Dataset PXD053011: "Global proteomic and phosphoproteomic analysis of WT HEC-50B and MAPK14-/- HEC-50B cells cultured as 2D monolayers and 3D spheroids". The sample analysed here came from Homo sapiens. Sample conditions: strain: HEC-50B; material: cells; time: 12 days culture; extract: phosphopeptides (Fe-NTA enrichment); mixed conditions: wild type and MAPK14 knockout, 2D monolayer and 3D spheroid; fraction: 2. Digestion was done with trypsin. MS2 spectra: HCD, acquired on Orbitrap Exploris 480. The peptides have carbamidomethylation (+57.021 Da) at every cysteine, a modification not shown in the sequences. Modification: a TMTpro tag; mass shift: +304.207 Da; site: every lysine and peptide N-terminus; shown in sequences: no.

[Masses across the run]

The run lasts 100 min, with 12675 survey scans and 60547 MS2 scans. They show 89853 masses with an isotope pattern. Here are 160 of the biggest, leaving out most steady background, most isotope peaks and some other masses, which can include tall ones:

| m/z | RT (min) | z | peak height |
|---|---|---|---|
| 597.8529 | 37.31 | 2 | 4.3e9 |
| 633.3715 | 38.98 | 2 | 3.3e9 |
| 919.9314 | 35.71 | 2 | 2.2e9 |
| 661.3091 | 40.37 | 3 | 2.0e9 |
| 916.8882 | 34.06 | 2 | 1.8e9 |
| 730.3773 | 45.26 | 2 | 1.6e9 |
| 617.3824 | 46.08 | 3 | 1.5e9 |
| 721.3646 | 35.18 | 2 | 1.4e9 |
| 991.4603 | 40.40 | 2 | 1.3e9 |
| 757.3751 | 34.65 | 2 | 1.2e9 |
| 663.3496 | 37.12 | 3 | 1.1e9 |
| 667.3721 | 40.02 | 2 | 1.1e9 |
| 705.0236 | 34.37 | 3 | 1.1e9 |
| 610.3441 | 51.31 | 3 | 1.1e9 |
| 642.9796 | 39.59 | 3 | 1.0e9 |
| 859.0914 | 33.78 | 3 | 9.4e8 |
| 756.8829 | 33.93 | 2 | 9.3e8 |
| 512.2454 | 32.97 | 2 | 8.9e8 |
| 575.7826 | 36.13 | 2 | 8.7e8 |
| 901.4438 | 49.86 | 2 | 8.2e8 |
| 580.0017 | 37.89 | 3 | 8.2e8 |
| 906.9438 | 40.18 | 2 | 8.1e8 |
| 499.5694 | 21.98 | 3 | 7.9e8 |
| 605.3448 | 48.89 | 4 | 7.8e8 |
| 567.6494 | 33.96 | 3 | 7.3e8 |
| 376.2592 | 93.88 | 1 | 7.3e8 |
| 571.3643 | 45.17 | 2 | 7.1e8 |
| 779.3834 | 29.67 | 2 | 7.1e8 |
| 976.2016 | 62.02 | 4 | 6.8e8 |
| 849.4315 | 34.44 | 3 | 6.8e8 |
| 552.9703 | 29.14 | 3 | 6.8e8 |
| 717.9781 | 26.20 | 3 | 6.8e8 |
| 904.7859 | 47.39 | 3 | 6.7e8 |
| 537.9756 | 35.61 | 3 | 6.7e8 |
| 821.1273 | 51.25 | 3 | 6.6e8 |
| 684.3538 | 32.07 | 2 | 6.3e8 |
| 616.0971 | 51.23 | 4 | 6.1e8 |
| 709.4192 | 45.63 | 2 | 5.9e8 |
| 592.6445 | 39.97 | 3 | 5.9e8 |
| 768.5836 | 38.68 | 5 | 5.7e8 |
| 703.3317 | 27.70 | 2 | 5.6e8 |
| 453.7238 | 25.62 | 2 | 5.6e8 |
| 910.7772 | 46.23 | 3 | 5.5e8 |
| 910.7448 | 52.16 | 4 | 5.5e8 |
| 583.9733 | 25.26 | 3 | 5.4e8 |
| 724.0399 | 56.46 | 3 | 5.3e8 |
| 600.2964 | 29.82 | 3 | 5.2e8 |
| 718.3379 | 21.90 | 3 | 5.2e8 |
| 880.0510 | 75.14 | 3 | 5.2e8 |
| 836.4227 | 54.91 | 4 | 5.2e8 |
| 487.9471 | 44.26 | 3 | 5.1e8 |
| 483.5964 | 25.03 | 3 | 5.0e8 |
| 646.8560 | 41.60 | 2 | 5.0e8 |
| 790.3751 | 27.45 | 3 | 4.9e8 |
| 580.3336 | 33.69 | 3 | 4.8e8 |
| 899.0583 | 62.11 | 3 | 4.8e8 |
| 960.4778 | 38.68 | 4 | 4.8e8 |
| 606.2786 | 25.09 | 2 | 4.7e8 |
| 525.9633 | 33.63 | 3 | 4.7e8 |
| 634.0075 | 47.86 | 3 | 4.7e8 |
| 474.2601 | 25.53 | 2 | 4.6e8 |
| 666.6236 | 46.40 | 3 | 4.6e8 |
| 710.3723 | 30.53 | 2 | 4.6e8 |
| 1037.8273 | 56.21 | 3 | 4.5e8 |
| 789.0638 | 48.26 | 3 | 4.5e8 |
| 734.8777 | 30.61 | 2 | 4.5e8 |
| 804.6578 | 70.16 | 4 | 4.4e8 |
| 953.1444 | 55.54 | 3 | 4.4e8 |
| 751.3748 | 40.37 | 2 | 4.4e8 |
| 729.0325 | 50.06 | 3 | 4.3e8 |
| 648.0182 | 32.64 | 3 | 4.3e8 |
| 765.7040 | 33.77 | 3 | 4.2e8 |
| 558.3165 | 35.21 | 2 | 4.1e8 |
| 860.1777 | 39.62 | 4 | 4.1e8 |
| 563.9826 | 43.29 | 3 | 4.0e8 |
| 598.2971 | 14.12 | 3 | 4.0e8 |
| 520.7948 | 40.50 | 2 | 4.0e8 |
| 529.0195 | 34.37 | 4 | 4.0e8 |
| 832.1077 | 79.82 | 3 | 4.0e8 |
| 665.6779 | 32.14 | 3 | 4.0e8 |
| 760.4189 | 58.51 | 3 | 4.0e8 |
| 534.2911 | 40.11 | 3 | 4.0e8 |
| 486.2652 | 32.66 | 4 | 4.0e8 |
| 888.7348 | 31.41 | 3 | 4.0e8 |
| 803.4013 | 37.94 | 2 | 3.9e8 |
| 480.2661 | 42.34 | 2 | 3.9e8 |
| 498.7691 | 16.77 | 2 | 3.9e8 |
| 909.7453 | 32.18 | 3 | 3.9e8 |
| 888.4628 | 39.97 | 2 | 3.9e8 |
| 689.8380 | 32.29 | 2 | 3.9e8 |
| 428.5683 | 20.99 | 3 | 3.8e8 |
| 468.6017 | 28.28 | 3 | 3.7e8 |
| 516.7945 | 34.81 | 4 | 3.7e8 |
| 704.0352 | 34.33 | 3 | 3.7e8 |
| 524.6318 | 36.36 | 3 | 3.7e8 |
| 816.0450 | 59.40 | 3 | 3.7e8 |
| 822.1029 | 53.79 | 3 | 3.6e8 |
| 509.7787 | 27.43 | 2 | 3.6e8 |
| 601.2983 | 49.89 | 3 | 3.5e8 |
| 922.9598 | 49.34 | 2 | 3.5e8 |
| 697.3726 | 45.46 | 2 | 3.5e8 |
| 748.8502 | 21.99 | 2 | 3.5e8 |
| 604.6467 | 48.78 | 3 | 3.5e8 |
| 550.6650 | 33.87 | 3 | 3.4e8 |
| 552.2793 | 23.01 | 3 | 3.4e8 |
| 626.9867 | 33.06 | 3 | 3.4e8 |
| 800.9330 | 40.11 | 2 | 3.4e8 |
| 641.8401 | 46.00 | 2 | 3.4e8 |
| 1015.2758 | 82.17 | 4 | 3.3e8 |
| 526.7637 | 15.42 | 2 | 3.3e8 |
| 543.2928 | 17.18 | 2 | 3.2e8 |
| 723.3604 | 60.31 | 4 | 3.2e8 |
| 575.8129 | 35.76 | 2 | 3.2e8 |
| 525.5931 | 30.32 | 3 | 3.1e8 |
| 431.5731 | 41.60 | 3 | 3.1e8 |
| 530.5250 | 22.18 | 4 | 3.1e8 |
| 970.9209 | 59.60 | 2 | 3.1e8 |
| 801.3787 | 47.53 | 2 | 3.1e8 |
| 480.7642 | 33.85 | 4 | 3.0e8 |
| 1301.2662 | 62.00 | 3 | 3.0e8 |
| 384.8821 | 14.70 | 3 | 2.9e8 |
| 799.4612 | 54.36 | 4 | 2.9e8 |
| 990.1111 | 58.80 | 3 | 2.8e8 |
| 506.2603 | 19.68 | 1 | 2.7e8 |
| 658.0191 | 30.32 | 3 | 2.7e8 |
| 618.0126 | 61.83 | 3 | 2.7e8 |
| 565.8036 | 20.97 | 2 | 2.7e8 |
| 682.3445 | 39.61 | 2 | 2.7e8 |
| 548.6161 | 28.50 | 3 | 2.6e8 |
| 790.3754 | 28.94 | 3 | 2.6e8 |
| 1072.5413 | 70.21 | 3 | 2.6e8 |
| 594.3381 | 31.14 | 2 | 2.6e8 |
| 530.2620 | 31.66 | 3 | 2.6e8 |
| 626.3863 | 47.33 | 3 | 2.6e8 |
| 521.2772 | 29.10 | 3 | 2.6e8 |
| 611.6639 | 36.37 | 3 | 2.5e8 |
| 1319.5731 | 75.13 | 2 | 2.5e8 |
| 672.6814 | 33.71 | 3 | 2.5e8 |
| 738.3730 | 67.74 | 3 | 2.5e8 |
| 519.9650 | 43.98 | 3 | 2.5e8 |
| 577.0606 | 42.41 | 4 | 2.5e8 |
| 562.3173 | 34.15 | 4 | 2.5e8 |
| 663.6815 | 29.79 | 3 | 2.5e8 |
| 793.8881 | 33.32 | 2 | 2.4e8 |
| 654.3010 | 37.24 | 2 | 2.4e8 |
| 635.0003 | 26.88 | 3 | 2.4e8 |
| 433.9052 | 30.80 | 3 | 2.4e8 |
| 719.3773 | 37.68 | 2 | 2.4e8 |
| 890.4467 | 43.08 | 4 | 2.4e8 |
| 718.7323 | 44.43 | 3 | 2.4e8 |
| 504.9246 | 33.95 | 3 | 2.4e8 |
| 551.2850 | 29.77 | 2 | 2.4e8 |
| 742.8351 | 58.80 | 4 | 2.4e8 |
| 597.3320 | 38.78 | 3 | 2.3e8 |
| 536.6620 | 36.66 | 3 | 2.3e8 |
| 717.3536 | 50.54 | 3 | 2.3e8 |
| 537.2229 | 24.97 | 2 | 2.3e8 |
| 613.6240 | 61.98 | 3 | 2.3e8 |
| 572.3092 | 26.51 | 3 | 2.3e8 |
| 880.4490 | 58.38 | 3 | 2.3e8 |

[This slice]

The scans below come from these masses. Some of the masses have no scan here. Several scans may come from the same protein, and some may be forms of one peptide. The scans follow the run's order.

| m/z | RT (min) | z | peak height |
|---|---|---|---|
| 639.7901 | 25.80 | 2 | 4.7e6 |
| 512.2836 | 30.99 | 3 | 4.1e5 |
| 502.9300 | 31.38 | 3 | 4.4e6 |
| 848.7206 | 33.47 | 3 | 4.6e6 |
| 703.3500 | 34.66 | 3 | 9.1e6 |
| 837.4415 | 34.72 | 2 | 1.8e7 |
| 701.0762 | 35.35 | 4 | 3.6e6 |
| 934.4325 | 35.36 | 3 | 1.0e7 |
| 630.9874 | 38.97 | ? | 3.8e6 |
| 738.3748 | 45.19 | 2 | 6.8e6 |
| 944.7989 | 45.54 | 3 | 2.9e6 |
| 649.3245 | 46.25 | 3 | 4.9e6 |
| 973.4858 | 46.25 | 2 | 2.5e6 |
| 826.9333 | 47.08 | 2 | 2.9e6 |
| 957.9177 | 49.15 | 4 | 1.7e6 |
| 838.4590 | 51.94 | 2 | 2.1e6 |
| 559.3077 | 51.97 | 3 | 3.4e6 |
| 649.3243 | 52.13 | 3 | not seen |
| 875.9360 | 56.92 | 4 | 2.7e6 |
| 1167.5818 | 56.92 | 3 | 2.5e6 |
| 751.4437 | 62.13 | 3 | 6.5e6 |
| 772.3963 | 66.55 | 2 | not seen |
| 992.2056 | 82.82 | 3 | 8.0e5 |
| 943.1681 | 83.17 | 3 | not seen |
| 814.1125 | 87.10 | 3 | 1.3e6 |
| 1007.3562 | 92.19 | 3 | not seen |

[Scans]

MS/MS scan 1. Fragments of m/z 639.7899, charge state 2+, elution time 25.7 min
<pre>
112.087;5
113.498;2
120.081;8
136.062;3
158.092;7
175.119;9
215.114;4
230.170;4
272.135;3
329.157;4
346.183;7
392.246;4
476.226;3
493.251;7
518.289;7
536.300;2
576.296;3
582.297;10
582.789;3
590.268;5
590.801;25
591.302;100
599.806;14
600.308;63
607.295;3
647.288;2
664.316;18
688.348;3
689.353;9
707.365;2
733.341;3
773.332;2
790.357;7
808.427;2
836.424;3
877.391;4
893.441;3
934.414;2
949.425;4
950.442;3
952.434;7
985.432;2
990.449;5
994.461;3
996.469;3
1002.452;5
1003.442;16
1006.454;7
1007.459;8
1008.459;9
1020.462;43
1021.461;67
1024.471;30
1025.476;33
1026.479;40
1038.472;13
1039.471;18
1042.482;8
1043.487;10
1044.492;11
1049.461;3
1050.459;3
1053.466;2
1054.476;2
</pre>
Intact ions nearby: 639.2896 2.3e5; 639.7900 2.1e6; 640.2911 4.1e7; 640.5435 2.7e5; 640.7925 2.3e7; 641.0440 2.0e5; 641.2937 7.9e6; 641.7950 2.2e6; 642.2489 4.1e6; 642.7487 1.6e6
Explained peaks: none made
Candidates, best first: no peptide assigned

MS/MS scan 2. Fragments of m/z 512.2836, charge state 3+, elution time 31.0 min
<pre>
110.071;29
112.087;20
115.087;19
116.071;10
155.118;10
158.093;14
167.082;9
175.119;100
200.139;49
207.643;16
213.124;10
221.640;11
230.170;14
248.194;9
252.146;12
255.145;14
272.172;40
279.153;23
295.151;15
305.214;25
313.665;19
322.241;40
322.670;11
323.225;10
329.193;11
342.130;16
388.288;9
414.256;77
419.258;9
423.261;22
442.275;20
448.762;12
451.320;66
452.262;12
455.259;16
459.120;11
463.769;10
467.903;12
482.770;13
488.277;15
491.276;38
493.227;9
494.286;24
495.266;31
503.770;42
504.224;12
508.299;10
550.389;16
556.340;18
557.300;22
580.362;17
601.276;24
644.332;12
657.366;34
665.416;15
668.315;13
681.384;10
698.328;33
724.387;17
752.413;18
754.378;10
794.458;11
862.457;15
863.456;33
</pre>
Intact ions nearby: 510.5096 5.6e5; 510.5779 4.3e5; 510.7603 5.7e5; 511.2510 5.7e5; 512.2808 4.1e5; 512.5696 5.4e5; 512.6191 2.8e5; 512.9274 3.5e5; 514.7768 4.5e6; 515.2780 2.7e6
Explained peaks: y1 451.320 | y2 550.389 | y3 665.416 | y4 794.458 | b1 442.275 | b1²⁺ 221.640 | b2 557.300 | b2²⁺ 279.153 | b3 644.332 | b3²⁺ 322.670 | b6²⁺ 493.227 | b3-H2O²⁺ 313.665 | immonium H 110.071 | intact tag 305.214
Candidates, best first:
1) HDSPEDVK | 99%
Protein: Stress-induced-phosphoprotein 1 (STIP1, P31948)

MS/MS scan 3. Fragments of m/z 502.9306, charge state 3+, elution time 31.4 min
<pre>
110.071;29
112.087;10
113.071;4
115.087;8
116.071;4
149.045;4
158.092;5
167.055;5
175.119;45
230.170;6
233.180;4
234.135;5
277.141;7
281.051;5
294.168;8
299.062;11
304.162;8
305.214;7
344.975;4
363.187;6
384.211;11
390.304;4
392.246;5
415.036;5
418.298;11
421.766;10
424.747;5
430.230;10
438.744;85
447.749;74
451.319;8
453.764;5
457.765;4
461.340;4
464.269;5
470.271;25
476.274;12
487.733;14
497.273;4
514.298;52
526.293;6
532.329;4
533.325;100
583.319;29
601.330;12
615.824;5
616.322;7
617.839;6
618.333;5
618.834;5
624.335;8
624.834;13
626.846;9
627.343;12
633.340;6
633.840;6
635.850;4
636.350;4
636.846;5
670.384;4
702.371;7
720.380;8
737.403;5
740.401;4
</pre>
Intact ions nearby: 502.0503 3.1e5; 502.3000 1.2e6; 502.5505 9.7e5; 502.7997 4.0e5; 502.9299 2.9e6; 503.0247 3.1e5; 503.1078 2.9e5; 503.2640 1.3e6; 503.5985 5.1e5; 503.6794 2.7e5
Explained peaks: y1 175.119 | y2 304.162 | y4 514.298 | y7²⁺ 487.733 | b1 418.298 | b2 533.325 | b3 670.384 | y1-NH3 158.092 | y4-NH3 497.273 | y5-H3PO4 583.319 | y7-H3PO4²⁺ 438.744 | a1 390.304 | precursor-H3PO4³⁺ 470.271 | internal HR 294.168 | immonium H 110.071 | immonium R-NH3 112.087 | intact tag 305.214
Candidates, best first:
1) LDHRS[Phospho]PLER | 99%
Protein: Chromodomain-helicase-DNA-binding protein 2 (CHD2, O14647)

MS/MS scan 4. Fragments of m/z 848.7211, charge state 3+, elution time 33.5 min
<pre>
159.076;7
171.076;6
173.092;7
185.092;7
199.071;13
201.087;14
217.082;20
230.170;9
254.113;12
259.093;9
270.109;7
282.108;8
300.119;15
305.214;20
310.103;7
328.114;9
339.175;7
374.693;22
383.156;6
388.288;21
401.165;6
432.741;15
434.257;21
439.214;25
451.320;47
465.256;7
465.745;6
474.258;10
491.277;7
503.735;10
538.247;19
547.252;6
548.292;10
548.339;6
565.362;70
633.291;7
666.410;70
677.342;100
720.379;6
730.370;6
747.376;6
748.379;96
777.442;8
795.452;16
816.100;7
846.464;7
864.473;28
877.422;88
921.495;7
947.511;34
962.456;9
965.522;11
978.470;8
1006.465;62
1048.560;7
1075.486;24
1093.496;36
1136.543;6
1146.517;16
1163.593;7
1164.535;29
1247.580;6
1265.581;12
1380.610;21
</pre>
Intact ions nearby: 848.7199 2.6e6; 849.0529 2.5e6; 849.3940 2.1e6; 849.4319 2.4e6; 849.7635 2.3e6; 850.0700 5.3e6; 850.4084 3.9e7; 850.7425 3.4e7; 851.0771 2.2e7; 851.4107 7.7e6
Explained peaks: y1 451.320 | y2 565.362 | y3 666.410 | y4 795.452 | y5 962.456 | b1 434.257 | b2 491.277 | b4 677.342 | b5 748.379 | b6 877.422 | b7 1006.465 | b8 1093.496 | b9 1164.535 | b10 1265.581 | b11 1380.610 | y2-NH3 548.339 | y4-H2O 777.442 | y5-H3PO4 864.473 | y5-H3PO4²⁺ 432.741 | y6-H3PO4 965.522 | b5-H2O 730.370 | b8-H2O 1075.486 | b9-H2O 1146.517 | b10-H2O 1247.580 | a5 720.379 | a7 978.470 | a9 1136.543 | internal SA 159.076 | internal AT 173.092 | internal ES-H2O 199.071 | internal EA 201.087 | internal ES 217.082 | internal EE 259.093 | intact tag 305.214
Candidates, best first:
1) EGGEAEESATDTTS[Phospho]ETNK | 99%
Protein: Phosphoprotein associated with glycosphingolipid-enriched microdomains 1 (PAG1, Q9NWQ8)

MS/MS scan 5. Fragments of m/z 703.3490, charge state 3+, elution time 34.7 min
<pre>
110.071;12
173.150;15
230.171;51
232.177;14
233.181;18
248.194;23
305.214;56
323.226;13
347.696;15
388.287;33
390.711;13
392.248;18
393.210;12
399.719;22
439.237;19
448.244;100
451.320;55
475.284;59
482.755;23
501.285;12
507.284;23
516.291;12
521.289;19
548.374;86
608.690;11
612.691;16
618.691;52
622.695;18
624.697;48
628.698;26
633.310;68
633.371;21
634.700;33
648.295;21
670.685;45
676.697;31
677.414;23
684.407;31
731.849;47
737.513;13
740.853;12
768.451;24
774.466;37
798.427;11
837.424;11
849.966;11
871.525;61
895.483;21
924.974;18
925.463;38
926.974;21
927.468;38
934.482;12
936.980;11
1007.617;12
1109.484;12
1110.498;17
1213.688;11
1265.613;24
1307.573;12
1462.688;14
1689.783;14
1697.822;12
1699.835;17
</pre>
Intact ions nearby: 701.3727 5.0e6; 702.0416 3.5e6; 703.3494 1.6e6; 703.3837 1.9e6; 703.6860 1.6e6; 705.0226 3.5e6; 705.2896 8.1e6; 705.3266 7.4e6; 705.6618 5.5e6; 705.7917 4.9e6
Explained peaks: y1 451.320 | y2 548.374 | b1 392.248 | b2 521.289 | b4 837.424 | b8 1265.613 | b8²⁺ 633.310 | b10-H3PO4 1462.688 | b10-H3PO4²⁺ 731.849 | precursor-H3PO4³⁺ 670.685 | intact tag 305.214
Candidates, best first:
1) SECRLEADQS[Phospho]PK | 99%
Protein: Centromere protein F (CENPF, P49454)

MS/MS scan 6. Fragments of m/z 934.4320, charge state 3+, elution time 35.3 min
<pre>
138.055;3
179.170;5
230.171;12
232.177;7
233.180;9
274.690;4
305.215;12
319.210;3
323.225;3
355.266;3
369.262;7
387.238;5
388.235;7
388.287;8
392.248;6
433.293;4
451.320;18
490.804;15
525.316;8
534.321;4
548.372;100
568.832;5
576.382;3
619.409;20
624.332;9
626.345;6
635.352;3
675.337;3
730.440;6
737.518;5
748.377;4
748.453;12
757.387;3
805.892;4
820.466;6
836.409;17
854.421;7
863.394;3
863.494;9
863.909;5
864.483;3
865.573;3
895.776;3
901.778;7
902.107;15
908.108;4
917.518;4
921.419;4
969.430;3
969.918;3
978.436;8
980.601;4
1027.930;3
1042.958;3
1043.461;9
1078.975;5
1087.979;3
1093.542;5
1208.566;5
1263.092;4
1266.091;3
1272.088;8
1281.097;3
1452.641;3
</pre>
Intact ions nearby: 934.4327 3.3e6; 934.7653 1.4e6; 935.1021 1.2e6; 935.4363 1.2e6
Explained peaks: y1 451.320 | y2 548.372 | y2²⁺ 274.690 | y3 619.409 | y4 748.453 | y7 1093.542 | y8 1208.566 | y10 1452.641 | b1 737.518 | b1²⁺ 369.262 | b2 865.573 | b2²⁺ 433.293 | b3 980.601 | b3²⁺ 490.804 | b6²⁺ 675.337 | b11²⁺ 969.918 | y4-H2O 730.440 | b4-H3PO4²⁺ 525.316 | b5-H3PO4²⁺ 568.832 | b6-H3PO4²⁺ 626.345 | b8-H3PO4²⁺ 748.377 | b9-H3PO4²⁺ 805.892 | b12-H3PO4²⁺ 978.436 | b13-H3PO4²⁺ 1042.958 | precursor-H3PO4³⁺ 901.778 | intact tag 305.215 | precursor-H3PO4³⁺+i 902.107
Candidates, best first:
1) KQDS[Phospho]SDEDDDDDEAPK | 65%
2) KQDSS[Phospho]DEDDDDDEAPK | 35%
Same sequence; the site is what is uncertain.
Protein: Chromodomain-helicase-DNA-binding protein 2 (CHD2, O14647)

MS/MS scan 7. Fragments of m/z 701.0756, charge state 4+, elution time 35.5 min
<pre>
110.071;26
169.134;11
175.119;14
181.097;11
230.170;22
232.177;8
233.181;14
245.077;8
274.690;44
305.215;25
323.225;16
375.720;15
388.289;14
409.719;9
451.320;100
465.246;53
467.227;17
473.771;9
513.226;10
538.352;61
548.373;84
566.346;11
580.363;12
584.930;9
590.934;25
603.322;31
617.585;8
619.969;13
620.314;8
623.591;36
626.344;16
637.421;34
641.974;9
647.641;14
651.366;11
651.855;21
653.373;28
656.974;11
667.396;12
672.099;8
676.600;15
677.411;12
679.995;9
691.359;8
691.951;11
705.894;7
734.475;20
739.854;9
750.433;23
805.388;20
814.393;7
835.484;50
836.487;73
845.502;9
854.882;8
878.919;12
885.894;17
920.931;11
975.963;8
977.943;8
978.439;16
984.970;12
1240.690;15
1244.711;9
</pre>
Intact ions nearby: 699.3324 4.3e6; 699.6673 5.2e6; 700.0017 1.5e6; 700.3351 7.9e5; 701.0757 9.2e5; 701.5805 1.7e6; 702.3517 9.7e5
Explained peaks: y1 451.320 | y2 548.373 | y2²⁺ 274.690 | b7²⁺ 739.854 | b9²⁺ 854.882 | b6-H3PO4²⁺ 626.344 | b12-H3PO4²⁺ 978.439 | intact tag 305.215
Candidates, best first:
1) KQDSS[Phospho]DEDDDDDEAPK | 45%
2) KQDS[Phospho]SDEDDDDDEAPK | 45%
Same sequence; the site is what is uncertain.
Protein: Chromodomain-helicase-DNA-binding protein 2 (CHD2, O14647)

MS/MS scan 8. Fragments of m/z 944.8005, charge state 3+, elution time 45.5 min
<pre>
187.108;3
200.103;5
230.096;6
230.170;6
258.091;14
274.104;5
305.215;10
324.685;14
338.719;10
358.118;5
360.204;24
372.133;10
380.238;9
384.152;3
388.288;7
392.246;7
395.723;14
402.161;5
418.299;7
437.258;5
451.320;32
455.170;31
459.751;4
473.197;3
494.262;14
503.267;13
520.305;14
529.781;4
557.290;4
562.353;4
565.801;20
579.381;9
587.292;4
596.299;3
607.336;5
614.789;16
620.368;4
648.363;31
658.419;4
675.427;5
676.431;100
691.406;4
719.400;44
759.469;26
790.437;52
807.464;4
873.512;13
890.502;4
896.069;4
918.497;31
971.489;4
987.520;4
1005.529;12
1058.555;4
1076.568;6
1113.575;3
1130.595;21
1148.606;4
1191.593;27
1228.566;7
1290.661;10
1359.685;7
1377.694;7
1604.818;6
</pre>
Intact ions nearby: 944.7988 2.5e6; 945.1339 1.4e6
Explained peaks: y1 451.320 | y2 579.381 | y3 676.431 | y3²⁺ 338.719 | y5 971.489 | y7 1228.566 | y7²⁺ 614.789 | b1 392.246 | b2 520.305 | b3 648.363 | b4 719.400 | b5 790.437 | b6 918.497 | b7 1005.529 | b8 1076.568 | b9 1191.593 | b10 1290.661 | b11 1377.694 | b13 1604.818 | y2-NH3 562.353 | y3-H2O 658.419 | y4-H3PO4 759.469 | y4-H3PO4²⁺ 380.238 | y5-H3PO4 873.512 | y5-H3PO4²⁺ 437.258 | y7-H3PO4 1130.595 | y7-H3PO4²⁺ 565.801 | b7-H2O 987.520 | b8-H2O 1058.555 | b11-H2O 1359.685 | a3 620.368 | a4 691.406 | a6 890.502 | internal VS 187.108 | internal QA 200.103 | internal PC-CO 230.096 | internal PC 258.091 | internal SAD 274.104 | internal NPC 372.133 | internal QSAD 402.161 | intact tag 305.215
Candidates, best first:
1) SQQAAQSADVSLNPCNT[Phospho]PQK | 99%
Protein: Centromere protein F (CENPF, P49454)

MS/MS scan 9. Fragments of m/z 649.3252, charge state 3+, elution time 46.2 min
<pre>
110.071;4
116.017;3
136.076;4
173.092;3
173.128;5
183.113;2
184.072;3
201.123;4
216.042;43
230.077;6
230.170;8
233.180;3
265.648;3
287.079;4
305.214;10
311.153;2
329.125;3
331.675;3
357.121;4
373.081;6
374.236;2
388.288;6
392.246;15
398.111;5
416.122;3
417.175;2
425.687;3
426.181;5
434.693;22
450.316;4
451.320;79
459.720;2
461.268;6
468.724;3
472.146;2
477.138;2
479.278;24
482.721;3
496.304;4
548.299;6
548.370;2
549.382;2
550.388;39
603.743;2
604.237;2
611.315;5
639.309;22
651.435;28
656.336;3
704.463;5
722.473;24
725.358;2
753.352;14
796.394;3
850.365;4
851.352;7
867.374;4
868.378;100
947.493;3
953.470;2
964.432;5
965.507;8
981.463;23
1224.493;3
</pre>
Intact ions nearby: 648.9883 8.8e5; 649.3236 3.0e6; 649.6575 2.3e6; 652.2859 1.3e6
Explained peaks: y1 451.320 | y2 550.388 | y3 651.435 | y4 722.473 | y5 965.507 | b1 392.246 | b2 479.278 | b3 639.309 | b4 753.352 | b5 868.378 | b6 981.463 | b7 1224.493 | y4-H2O 704.463 | y5-H2O 947.493 | b2-H2O 461.268 | b5-H2O 850.365 | b5-NH3 851.352 | b6-NH3 964.432 | a3 611.315 | a4 725.358 | a6 953.470 | internal AT 173.092 | internal TV-CO 173.128 | internal TV-H2O 183.113 | internal TV 201.123 | internal ND 230.077 | internal LY[Phospho]-CO 329.125 | internal LY[Phospho] 357.121 | internal Y[Phospho]AT-H2O 398.111 | internal Y[Phospho]AT 416.122 | internal DLY[Phospho] 472.146 | internal SCND 477.138 | immonium Y 136.076 | immonium Y(ph) 216.042 | intact tag 305.214
Candidates, best first:
1) SSCNDLY[Phospho]ATVK | 99%
Protein: Phosphoprotein associated with glycosphingolipid-enriched microdomains 1 (PAG1, Q9NWQ8)

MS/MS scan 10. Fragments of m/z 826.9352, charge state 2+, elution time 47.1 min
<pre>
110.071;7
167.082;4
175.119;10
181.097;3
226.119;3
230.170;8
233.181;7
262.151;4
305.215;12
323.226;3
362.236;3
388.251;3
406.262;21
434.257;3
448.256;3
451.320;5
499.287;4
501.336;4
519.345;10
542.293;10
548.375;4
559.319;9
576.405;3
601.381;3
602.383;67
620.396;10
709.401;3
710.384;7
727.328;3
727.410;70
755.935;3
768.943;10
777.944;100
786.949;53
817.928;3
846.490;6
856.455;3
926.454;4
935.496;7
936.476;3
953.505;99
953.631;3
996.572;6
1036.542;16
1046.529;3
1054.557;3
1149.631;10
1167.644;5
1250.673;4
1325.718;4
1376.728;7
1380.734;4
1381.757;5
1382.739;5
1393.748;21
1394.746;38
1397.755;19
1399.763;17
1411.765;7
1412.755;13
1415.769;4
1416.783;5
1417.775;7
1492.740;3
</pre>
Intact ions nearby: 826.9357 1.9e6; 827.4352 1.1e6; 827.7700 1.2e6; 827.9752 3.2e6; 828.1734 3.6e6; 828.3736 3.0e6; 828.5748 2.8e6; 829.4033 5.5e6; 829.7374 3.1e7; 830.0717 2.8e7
Explained peaks: y1 175.119 | y2 262.151 | y5 559.319 | y7 727.410 | y8 856.455 | y9 953.505 | b1 406.262 | b2 519.345 | b5 926.454 | y5-NH3 542.293 | y7-H2O 709.401 | y7-NH3 710.384 | y9-H2O 935.496 | y9-NH3 936.476 | y10-H3PO4 1036.542 | y11-H3PO4 1149.631 | b2-H2O 501.336 | b3-H3PO4 602.383 | b7-H3PO4 996.572 | precursor-H3PO4²⁺ 777.944 | precursor-H2O²⁺ 817.928 | intact tag 305.215
Candidates, best first:
1) TLT[Phospho]PEPAPSLSR | 99%
Protein: Ras association domain-containing protein 7 (RASSF7, Q02833)

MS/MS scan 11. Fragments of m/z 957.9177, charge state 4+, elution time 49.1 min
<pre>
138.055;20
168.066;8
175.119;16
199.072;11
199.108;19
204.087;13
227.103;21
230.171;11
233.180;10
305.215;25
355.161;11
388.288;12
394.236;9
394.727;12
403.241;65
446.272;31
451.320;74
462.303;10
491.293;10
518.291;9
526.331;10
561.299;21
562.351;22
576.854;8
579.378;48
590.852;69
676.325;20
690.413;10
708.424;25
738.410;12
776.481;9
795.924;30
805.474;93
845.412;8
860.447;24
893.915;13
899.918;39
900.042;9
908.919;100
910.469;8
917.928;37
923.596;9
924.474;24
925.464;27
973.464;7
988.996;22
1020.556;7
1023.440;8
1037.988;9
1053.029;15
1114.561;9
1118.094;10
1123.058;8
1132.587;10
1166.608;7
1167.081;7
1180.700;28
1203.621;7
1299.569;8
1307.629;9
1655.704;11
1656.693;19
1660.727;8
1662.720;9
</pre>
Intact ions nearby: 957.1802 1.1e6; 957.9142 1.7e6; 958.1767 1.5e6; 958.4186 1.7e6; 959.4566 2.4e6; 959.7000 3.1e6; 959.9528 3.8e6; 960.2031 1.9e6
Explained peaks: y1 451.320 | y2 579.378 | y3 708.424 | y4 805.474 | y4²⁺ 403.241 | b1 491.293 | b2 923.596 | b2²⁺ 462.303 | b3²⁺ 526.331 | b4 1180.700 | b4²⁺ 590.852 | b10²⁺ 973.464 | b11²⁺ 1037.988 | y2-NH3 562.351 | y3-H2O 690.413 | y4-H2O²⁺ 394.236 | y4-NH3²⁺ 394.727 | y7-H3PO4 1132.587 | y8-H3PO4 1203.621 | b7-H3PO4²⁺ 738.410 | b8-H3PO4²⁺ 795.924 | b9-H3PO4²⁺ 860.447 | b10-H3PO4²⁺ 924.474 | b11-H3PO4²⁺ 988.996 | b12-H3PO4²⁺ 1053.029 | internal EP-CO 199.108 | internal EP 227.103 | internal QEP 355.161 | intact tag 305.215
Candidates, best first:
1) WKQEPS[Phospho]EDEQEQGTS[Phospho]AES[Phospho]EPEQK | 65%
2) WKQEPS[Phospho]EDEQEQGT[Phospho]SAES[Phospho]EPEQK | 15%
3) WKQEPS[Phospho]EDEQEQGT[Phospho]S[Phospho]AESEPEQK | 5%
Same sequence; the site is what is uncertain.
Protein: Chromodomain-helicase-DNA-binding protein 2 (CHD2, O14647)

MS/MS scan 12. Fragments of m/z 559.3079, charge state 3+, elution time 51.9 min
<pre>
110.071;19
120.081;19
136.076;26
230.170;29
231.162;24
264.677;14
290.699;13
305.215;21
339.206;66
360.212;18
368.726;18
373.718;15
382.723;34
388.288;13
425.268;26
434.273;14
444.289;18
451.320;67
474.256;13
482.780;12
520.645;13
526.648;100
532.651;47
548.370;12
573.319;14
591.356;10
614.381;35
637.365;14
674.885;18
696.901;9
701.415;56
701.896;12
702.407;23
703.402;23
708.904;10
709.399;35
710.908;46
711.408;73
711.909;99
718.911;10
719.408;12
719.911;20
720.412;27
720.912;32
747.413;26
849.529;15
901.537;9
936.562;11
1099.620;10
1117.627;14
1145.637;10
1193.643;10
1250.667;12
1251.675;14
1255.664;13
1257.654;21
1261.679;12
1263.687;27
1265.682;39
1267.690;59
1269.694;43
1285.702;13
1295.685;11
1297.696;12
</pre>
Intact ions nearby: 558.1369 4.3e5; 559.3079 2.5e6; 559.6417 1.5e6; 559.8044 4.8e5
Explained peaks: y1 451.320 | y2 614.381 | y3 701.415 | y5 901.537 | b1²⁺ 231.162 | y7-H3PO4 1117.627 | b2-NH3 591.356 | b3-H3PO4²⁺ 339.206 | b4-H3PO4²⁺ 382.723 | b6-H3PO4²⁺ 482.780 | precursor-H3PO4³⁺ 526.648 | immonium F 120.081 | immonium Y 136.076 | intact tag 305.215
Candidates, best first:
1) RFS[Phospho]SLSYK | 90%
Protein: Phosphoprotein associated with glycosphingolipid-enriched microdomains 1 (PAG1, Q9NWQ8)

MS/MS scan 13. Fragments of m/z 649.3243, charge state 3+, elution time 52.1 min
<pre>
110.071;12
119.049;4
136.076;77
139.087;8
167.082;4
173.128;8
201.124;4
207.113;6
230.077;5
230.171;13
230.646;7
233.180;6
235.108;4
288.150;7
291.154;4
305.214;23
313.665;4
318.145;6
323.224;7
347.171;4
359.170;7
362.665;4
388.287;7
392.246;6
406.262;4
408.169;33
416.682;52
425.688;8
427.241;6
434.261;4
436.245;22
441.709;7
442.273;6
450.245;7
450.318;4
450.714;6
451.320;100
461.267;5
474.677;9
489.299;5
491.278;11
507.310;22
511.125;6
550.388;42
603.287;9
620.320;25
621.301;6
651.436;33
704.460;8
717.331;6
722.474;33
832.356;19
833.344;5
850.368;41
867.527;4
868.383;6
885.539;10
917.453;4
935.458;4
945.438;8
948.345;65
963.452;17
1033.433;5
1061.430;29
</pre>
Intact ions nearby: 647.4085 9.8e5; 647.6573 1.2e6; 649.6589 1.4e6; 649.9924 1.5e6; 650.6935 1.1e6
Same precursor as scan 9, but 6 min later. A modification may sit on another residue here, which would move the fragments between the two sites. Recurring here: that scan's b1, y1, y2, y3 and y4.
Explained peaks: y1 451.320 | y2 550.388 | y3 651.436 | y4 722.474 | y5 885.539 | b1 392.246 | b5 948.345 | b6 1061.430 | y4-H2O 704.460 | y5-H2O 867.527 | b2-H3PO4 461.267 | b3-H3PO4 621.301 | b5-H3PO4 850.368 | b6-H3PO4 963.452 | a6 1033.433 | internal TV-CO 173.128 | internal TV 201.124 | internal YA-CO 207.113 | internal ND 230.077 | internal YA 235.108 | immonium Y 136.076 | intact tag 305.214
Candidates, best first:
1) SS[Phospho]CNDLYATVK | 98%
Protein: Phosphoprotein associated with glycosphingolipid-enriched microdomains 1 (PAG1, Q9NWQ8)

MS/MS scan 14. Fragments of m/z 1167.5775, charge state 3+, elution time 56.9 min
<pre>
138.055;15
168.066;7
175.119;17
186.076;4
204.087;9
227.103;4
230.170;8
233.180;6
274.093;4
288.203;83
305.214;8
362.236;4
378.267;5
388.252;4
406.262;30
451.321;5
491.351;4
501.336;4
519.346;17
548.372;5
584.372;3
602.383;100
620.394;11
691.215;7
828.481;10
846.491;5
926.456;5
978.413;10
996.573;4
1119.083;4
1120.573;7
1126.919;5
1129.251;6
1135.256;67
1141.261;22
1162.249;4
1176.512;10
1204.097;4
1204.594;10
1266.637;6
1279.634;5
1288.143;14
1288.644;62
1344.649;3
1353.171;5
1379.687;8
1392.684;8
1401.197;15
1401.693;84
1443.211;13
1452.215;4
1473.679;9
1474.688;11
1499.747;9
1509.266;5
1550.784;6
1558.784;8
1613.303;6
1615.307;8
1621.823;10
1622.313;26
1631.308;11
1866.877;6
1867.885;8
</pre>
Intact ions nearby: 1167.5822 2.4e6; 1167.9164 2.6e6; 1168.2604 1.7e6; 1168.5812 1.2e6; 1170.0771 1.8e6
Against scan 10, the neutral mass is about 1847.85 Da heavier. Recurring here: scan 10's b1, b2, b5 and y1.
Explained peaks: y1 175.119 | y2 288.203 | y8 978.413 | y10 1176.512 | y13 1473.679 | y18 1866.877 | y23²⁺ 1204.097 | y25²⁺ 1288.143 | y27²⁺ 1401.197 | b1 406.262 | b2 519.346 | b5 926.456 | y25-NH3²⁺ 1279.634 | y27-NH3²⁺ 1392.684 | b2-H2O 501.336 | b3-H3PO4 602.383 | b5-H3PO4 828.481 | b7-H3PO4 996.573 | a1 378.267 | a2 491.351 | internal PE 227.103 | internal PGCCTD 691.215 | intact tag 305.214 | y23²⁺+i 1204.594 | y13+i 1474.688 | y18+i 1867.885
Candidates, best first:
1) TLT[Phospho]PEPAPSLSRPGPAAPVTPTPGCCTDLR | 90%
Protein: Ras association domain-containing protein 7 (RASSF7, Q02833)

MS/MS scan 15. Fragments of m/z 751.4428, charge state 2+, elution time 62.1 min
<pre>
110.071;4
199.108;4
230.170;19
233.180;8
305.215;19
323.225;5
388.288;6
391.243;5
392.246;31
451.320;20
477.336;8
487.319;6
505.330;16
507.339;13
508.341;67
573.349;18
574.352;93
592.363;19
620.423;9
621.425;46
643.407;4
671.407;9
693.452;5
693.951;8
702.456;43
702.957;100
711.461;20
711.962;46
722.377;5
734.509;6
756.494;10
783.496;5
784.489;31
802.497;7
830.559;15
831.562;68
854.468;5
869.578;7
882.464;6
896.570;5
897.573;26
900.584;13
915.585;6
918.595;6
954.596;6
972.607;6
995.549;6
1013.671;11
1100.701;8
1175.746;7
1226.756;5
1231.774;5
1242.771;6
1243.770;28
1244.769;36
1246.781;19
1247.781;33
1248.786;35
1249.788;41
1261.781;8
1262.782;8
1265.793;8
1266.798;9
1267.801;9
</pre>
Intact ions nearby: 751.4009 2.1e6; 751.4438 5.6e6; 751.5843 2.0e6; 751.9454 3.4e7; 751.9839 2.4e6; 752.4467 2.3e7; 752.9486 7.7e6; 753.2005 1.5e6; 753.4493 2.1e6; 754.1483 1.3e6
Explained peaks: none made
Candidates, best first: no confident match

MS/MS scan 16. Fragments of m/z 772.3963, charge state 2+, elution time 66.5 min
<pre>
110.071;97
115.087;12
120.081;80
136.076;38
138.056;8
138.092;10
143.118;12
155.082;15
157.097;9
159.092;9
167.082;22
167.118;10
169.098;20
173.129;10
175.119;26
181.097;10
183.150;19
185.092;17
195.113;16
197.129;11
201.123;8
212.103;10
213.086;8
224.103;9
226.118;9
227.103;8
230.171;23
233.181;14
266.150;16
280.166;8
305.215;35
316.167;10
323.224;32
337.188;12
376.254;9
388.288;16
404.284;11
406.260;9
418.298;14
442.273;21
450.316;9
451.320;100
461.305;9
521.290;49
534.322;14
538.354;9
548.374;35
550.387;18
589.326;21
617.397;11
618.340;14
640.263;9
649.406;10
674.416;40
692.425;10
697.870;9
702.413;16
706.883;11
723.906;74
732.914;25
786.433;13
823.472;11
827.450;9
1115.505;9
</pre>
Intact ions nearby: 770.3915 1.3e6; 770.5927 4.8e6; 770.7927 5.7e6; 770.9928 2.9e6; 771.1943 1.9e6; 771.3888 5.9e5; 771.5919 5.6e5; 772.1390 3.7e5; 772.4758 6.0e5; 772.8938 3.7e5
Explained peaks: none made
Candidates, best first: no confident match

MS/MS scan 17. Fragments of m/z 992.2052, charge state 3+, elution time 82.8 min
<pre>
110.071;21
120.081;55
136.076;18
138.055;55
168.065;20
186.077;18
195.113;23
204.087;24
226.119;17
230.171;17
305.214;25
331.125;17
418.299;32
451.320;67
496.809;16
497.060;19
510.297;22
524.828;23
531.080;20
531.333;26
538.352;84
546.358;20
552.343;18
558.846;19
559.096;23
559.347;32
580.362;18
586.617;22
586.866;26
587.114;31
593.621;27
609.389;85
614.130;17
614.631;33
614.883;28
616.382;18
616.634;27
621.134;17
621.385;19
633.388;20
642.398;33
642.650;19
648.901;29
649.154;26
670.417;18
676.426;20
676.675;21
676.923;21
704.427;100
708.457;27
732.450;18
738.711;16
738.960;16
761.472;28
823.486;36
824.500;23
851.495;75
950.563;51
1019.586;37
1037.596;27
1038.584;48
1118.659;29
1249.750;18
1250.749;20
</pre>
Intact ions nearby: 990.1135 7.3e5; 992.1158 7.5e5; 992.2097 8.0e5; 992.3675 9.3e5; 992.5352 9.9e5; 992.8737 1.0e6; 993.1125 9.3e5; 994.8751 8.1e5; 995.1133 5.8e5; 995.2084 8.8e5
Explained peaks: y1 451.320 | y2 538.352 | y3 609.389 | y4 708.457 | y5 823.486 | y7 1038.584 | b1 418.299 | b2 546.358 | b3 633.388 | b4 704.427 | b5 851.495 | b6 950.563 | b7 1037.596 | b9 1249.750 | b7-H2O 1019.586 | b8-H2O 1118.659 | internal SEN 331.125 | immonium F 120.081 | intact tag 305.214 | b9+i 1250.749
Candidates, best first:
1) IQSAFVSVLSENDELSQDVASK | 99%
Protein: Proteasome adapter and scaffold protein ECM29 (ECPAS, Q5VYK3)

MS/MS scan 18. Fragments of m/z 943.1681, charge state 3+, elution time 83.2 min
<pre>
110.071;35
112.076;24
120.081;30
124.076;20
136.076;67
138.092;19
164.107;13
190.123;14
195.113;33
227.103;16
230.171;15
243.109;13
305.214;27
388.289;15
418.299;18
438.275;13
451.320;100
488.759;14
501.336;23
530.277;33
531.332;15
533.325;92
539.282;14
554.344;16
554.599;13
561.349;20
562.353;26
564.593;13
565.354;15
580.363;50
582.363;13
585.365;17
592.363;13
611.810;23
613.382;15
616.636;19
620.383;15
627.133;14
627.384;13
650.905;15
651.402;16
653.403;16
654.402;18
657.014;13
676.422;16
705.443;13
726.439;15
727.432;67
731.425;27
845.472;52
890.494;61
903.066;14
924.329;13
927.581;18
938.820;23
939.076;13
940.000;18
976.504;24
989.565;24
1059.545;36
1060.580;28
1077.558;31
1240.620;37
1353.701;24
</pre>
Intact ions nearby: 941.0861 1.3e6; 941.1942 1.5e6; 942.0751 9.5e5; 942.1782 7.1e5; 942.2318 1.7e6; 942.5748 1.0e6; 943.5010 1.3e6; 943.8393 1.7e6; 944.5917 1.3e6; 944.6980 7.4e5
Explained peaks: y1 451.320 | y2 580.363 | y3 727.432 | y4 890.494 | y5 989.565 | b1 418.299 | b2 533.325 | b4 731.425 | b5 845.472 | b6 976.504 | b7 1077.558 | b8 1240.620 | b9 1353.701 | y2-H2O 562.353 | b7-H2O 1059.545 | internal NQ 243.109 | immonium F 120.081 | immonium Y 136.076 | intact tag 305.214
Candidates, best first:
1) LDPTNMTYITNQAAVYFEK | 99%
Protein: Stress-induced-phosphoprotein 1 (STIP1, P31948)

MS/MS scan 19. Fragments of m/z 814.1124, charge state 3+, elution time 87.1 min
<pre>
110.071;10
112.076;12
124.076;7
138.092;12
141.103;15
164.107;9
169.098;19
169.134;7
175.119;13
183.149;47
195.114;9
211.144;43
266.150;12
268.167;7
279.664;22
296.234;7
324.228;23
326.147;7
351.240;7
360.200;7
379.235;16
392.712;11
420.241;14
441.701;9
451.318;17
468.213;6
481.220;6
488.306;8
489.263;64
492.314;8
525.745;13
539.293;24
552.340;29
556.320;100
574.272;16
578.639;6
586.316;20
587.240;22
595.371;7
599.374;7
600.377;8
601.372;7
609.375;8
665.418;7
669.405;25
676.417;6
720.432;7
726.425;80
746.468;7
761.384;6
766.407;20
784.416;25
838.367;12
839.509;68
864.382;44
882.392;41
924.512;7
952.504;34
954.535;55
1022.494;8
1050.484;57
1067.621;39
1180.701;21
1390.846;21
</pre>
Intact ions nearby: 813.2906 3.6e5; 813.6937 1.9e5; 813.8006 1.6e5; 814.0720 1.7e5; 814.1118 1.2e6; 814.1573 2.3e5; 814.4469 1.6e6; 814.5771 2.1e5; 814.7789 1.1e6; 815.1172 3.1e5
Explained peaks: none made
Candidates, best first: no peptide assigned

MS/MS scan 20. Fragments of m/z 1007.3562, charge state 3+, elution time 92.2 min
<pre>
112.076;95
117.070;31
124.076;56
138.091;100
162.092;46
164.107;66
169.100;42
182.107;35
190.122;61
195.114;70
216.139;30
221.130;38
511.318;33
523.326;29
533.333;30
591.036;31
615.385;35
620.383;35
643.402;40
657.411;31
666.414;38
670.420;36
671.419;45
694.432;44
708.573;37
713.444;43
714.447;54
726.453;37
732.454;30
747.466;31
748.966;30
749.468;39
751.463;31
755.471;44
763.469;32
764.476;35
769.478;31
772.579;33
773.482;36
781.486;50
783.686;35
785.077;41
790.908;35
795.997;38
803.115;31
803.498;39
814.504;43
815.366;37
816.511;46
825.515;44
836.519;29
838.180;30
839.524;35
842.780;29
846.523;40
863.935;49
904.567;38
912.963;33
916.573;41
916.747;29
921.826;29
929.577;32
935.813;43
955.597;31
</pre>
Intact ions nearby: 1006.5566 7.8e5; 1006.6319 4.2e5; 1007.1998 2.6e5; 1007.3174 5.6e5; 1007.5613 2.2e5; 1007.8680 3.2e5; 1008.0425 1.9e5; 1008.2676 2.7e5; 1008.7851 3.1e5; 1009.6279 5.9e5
Explained peaks: none made
Candidates, best first: not identified

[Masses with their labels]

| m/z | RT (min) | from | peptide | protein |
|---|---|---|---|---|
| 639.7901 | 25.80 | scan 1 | unknown | - |
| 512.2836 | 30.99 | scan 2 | HDSPEDVK | STIP1 |
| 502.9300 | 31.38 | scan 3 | LDHRS[Phospho]PLER | CHD2 |
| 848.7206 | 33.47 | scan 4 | EGGEAEESATDTTS[Phospho]ETNK | PAG1 |
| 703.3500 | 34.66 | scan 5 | SECRLEADQS[Phospho]PK | CENPF |
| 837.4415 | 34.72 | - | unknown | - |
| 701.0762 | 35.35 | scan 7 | KQDSS[Phospho]DEDDDDDEAPK (site uncertain) | CHD2 |
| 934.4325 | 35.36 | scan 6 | KQDS[Phospho]SDEDDDDDEAPK (site uncertain) | CHD2 |
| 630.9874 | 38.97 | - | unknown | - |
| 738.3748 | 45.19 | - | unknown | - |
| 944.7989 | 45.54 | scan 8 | SQQAAQSADVSLNPCNT[Phospho]PQK | CENPF |
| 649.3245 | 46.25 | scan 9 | SSCNDLY[Phospho]ATVK | PAG1 |
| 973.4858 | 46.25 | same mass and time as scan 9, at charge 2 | SSCNDLY[Phospho]ATVK | PAG1 |
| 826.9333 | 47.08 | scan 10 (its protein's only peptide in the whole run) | TLT[Phospho]PEPAPSLSR | RASSF7 (rests on one peptide) |
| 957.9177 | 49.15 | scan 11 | WKQEPS[Phospho]EDEQEQGTS[Phospho]AES[Phospho]EPEQK (site uncertain) | CHD2 |
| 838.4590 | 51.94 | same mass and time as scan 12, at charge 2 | RFS[Phospho]SLSYK | PAG1 |
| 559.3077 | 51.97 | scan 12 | RFS[Phospho]SLSYK | PAG1 |
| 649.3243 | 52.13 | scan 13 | SS[Phospho]CNDLYATVK | PAG1 |
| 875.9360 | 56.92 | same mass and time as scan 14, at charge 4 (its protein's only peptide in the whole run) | TLT[Phospho]PEPAPSLSRPGPAAPVTPTPGCCTDLR | RASSF7 (rests on one peptide) |
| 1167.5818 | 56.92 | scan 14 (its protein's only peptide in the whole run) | TLT[Phospho]PEPAPSLSRPGPAAPVTPTPGCCTDLR | RASSF7 (rests on one peptide) |
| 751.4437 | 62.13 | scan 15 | unknown | - |
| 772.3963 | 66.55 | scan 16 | unknown | - |
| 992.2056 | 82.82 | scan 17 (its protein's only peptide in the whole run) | IQSAFVSVLSENDELSQDVASK | ECPAS (rests on one peptide) |
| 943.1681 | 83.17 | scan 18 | LDPTNMTYITNQAAVYFEK | STIP1 |
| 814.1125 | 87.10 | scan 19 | unknown | - |
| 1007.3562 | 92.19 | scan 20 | unknown | - |

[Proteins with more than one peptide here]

- Scans 2 and 18: 2 peptides of Stress-induced-phosphoprotein 1 (STIP1, P31948). These scans cover residues 254-272 and 479-486 of its 543 residues.
- Scans 3, 6, 7 and 11: 3 peptides of Chromodomain-helicase-DNA-binding protein 2 (CHD2, O14647). These scans cover residues 151-173, 204-219 and 1803-1811 of its 1828 residues.
- Scans 4, 9, 12 and 13: 3 peptides of Phosphoprotein associated with glycosphingolipid-enriched microdomains 1 (PAG1, Q9NWQ8). These scans cover residues 275-300 and 353-363 of its 432 residues.
- Scans 5 and 8: 2 peptides of Centromere protein F (CENPF, P49454). These scans cover residues 128-147 and 812-823 of its 3114 residues.
- Scans 10 and 14: 2 peptides of Ras association domain-containing protein 7 (RASSF7, Q02833). These scans cover residues 127-156 of its 373 residues.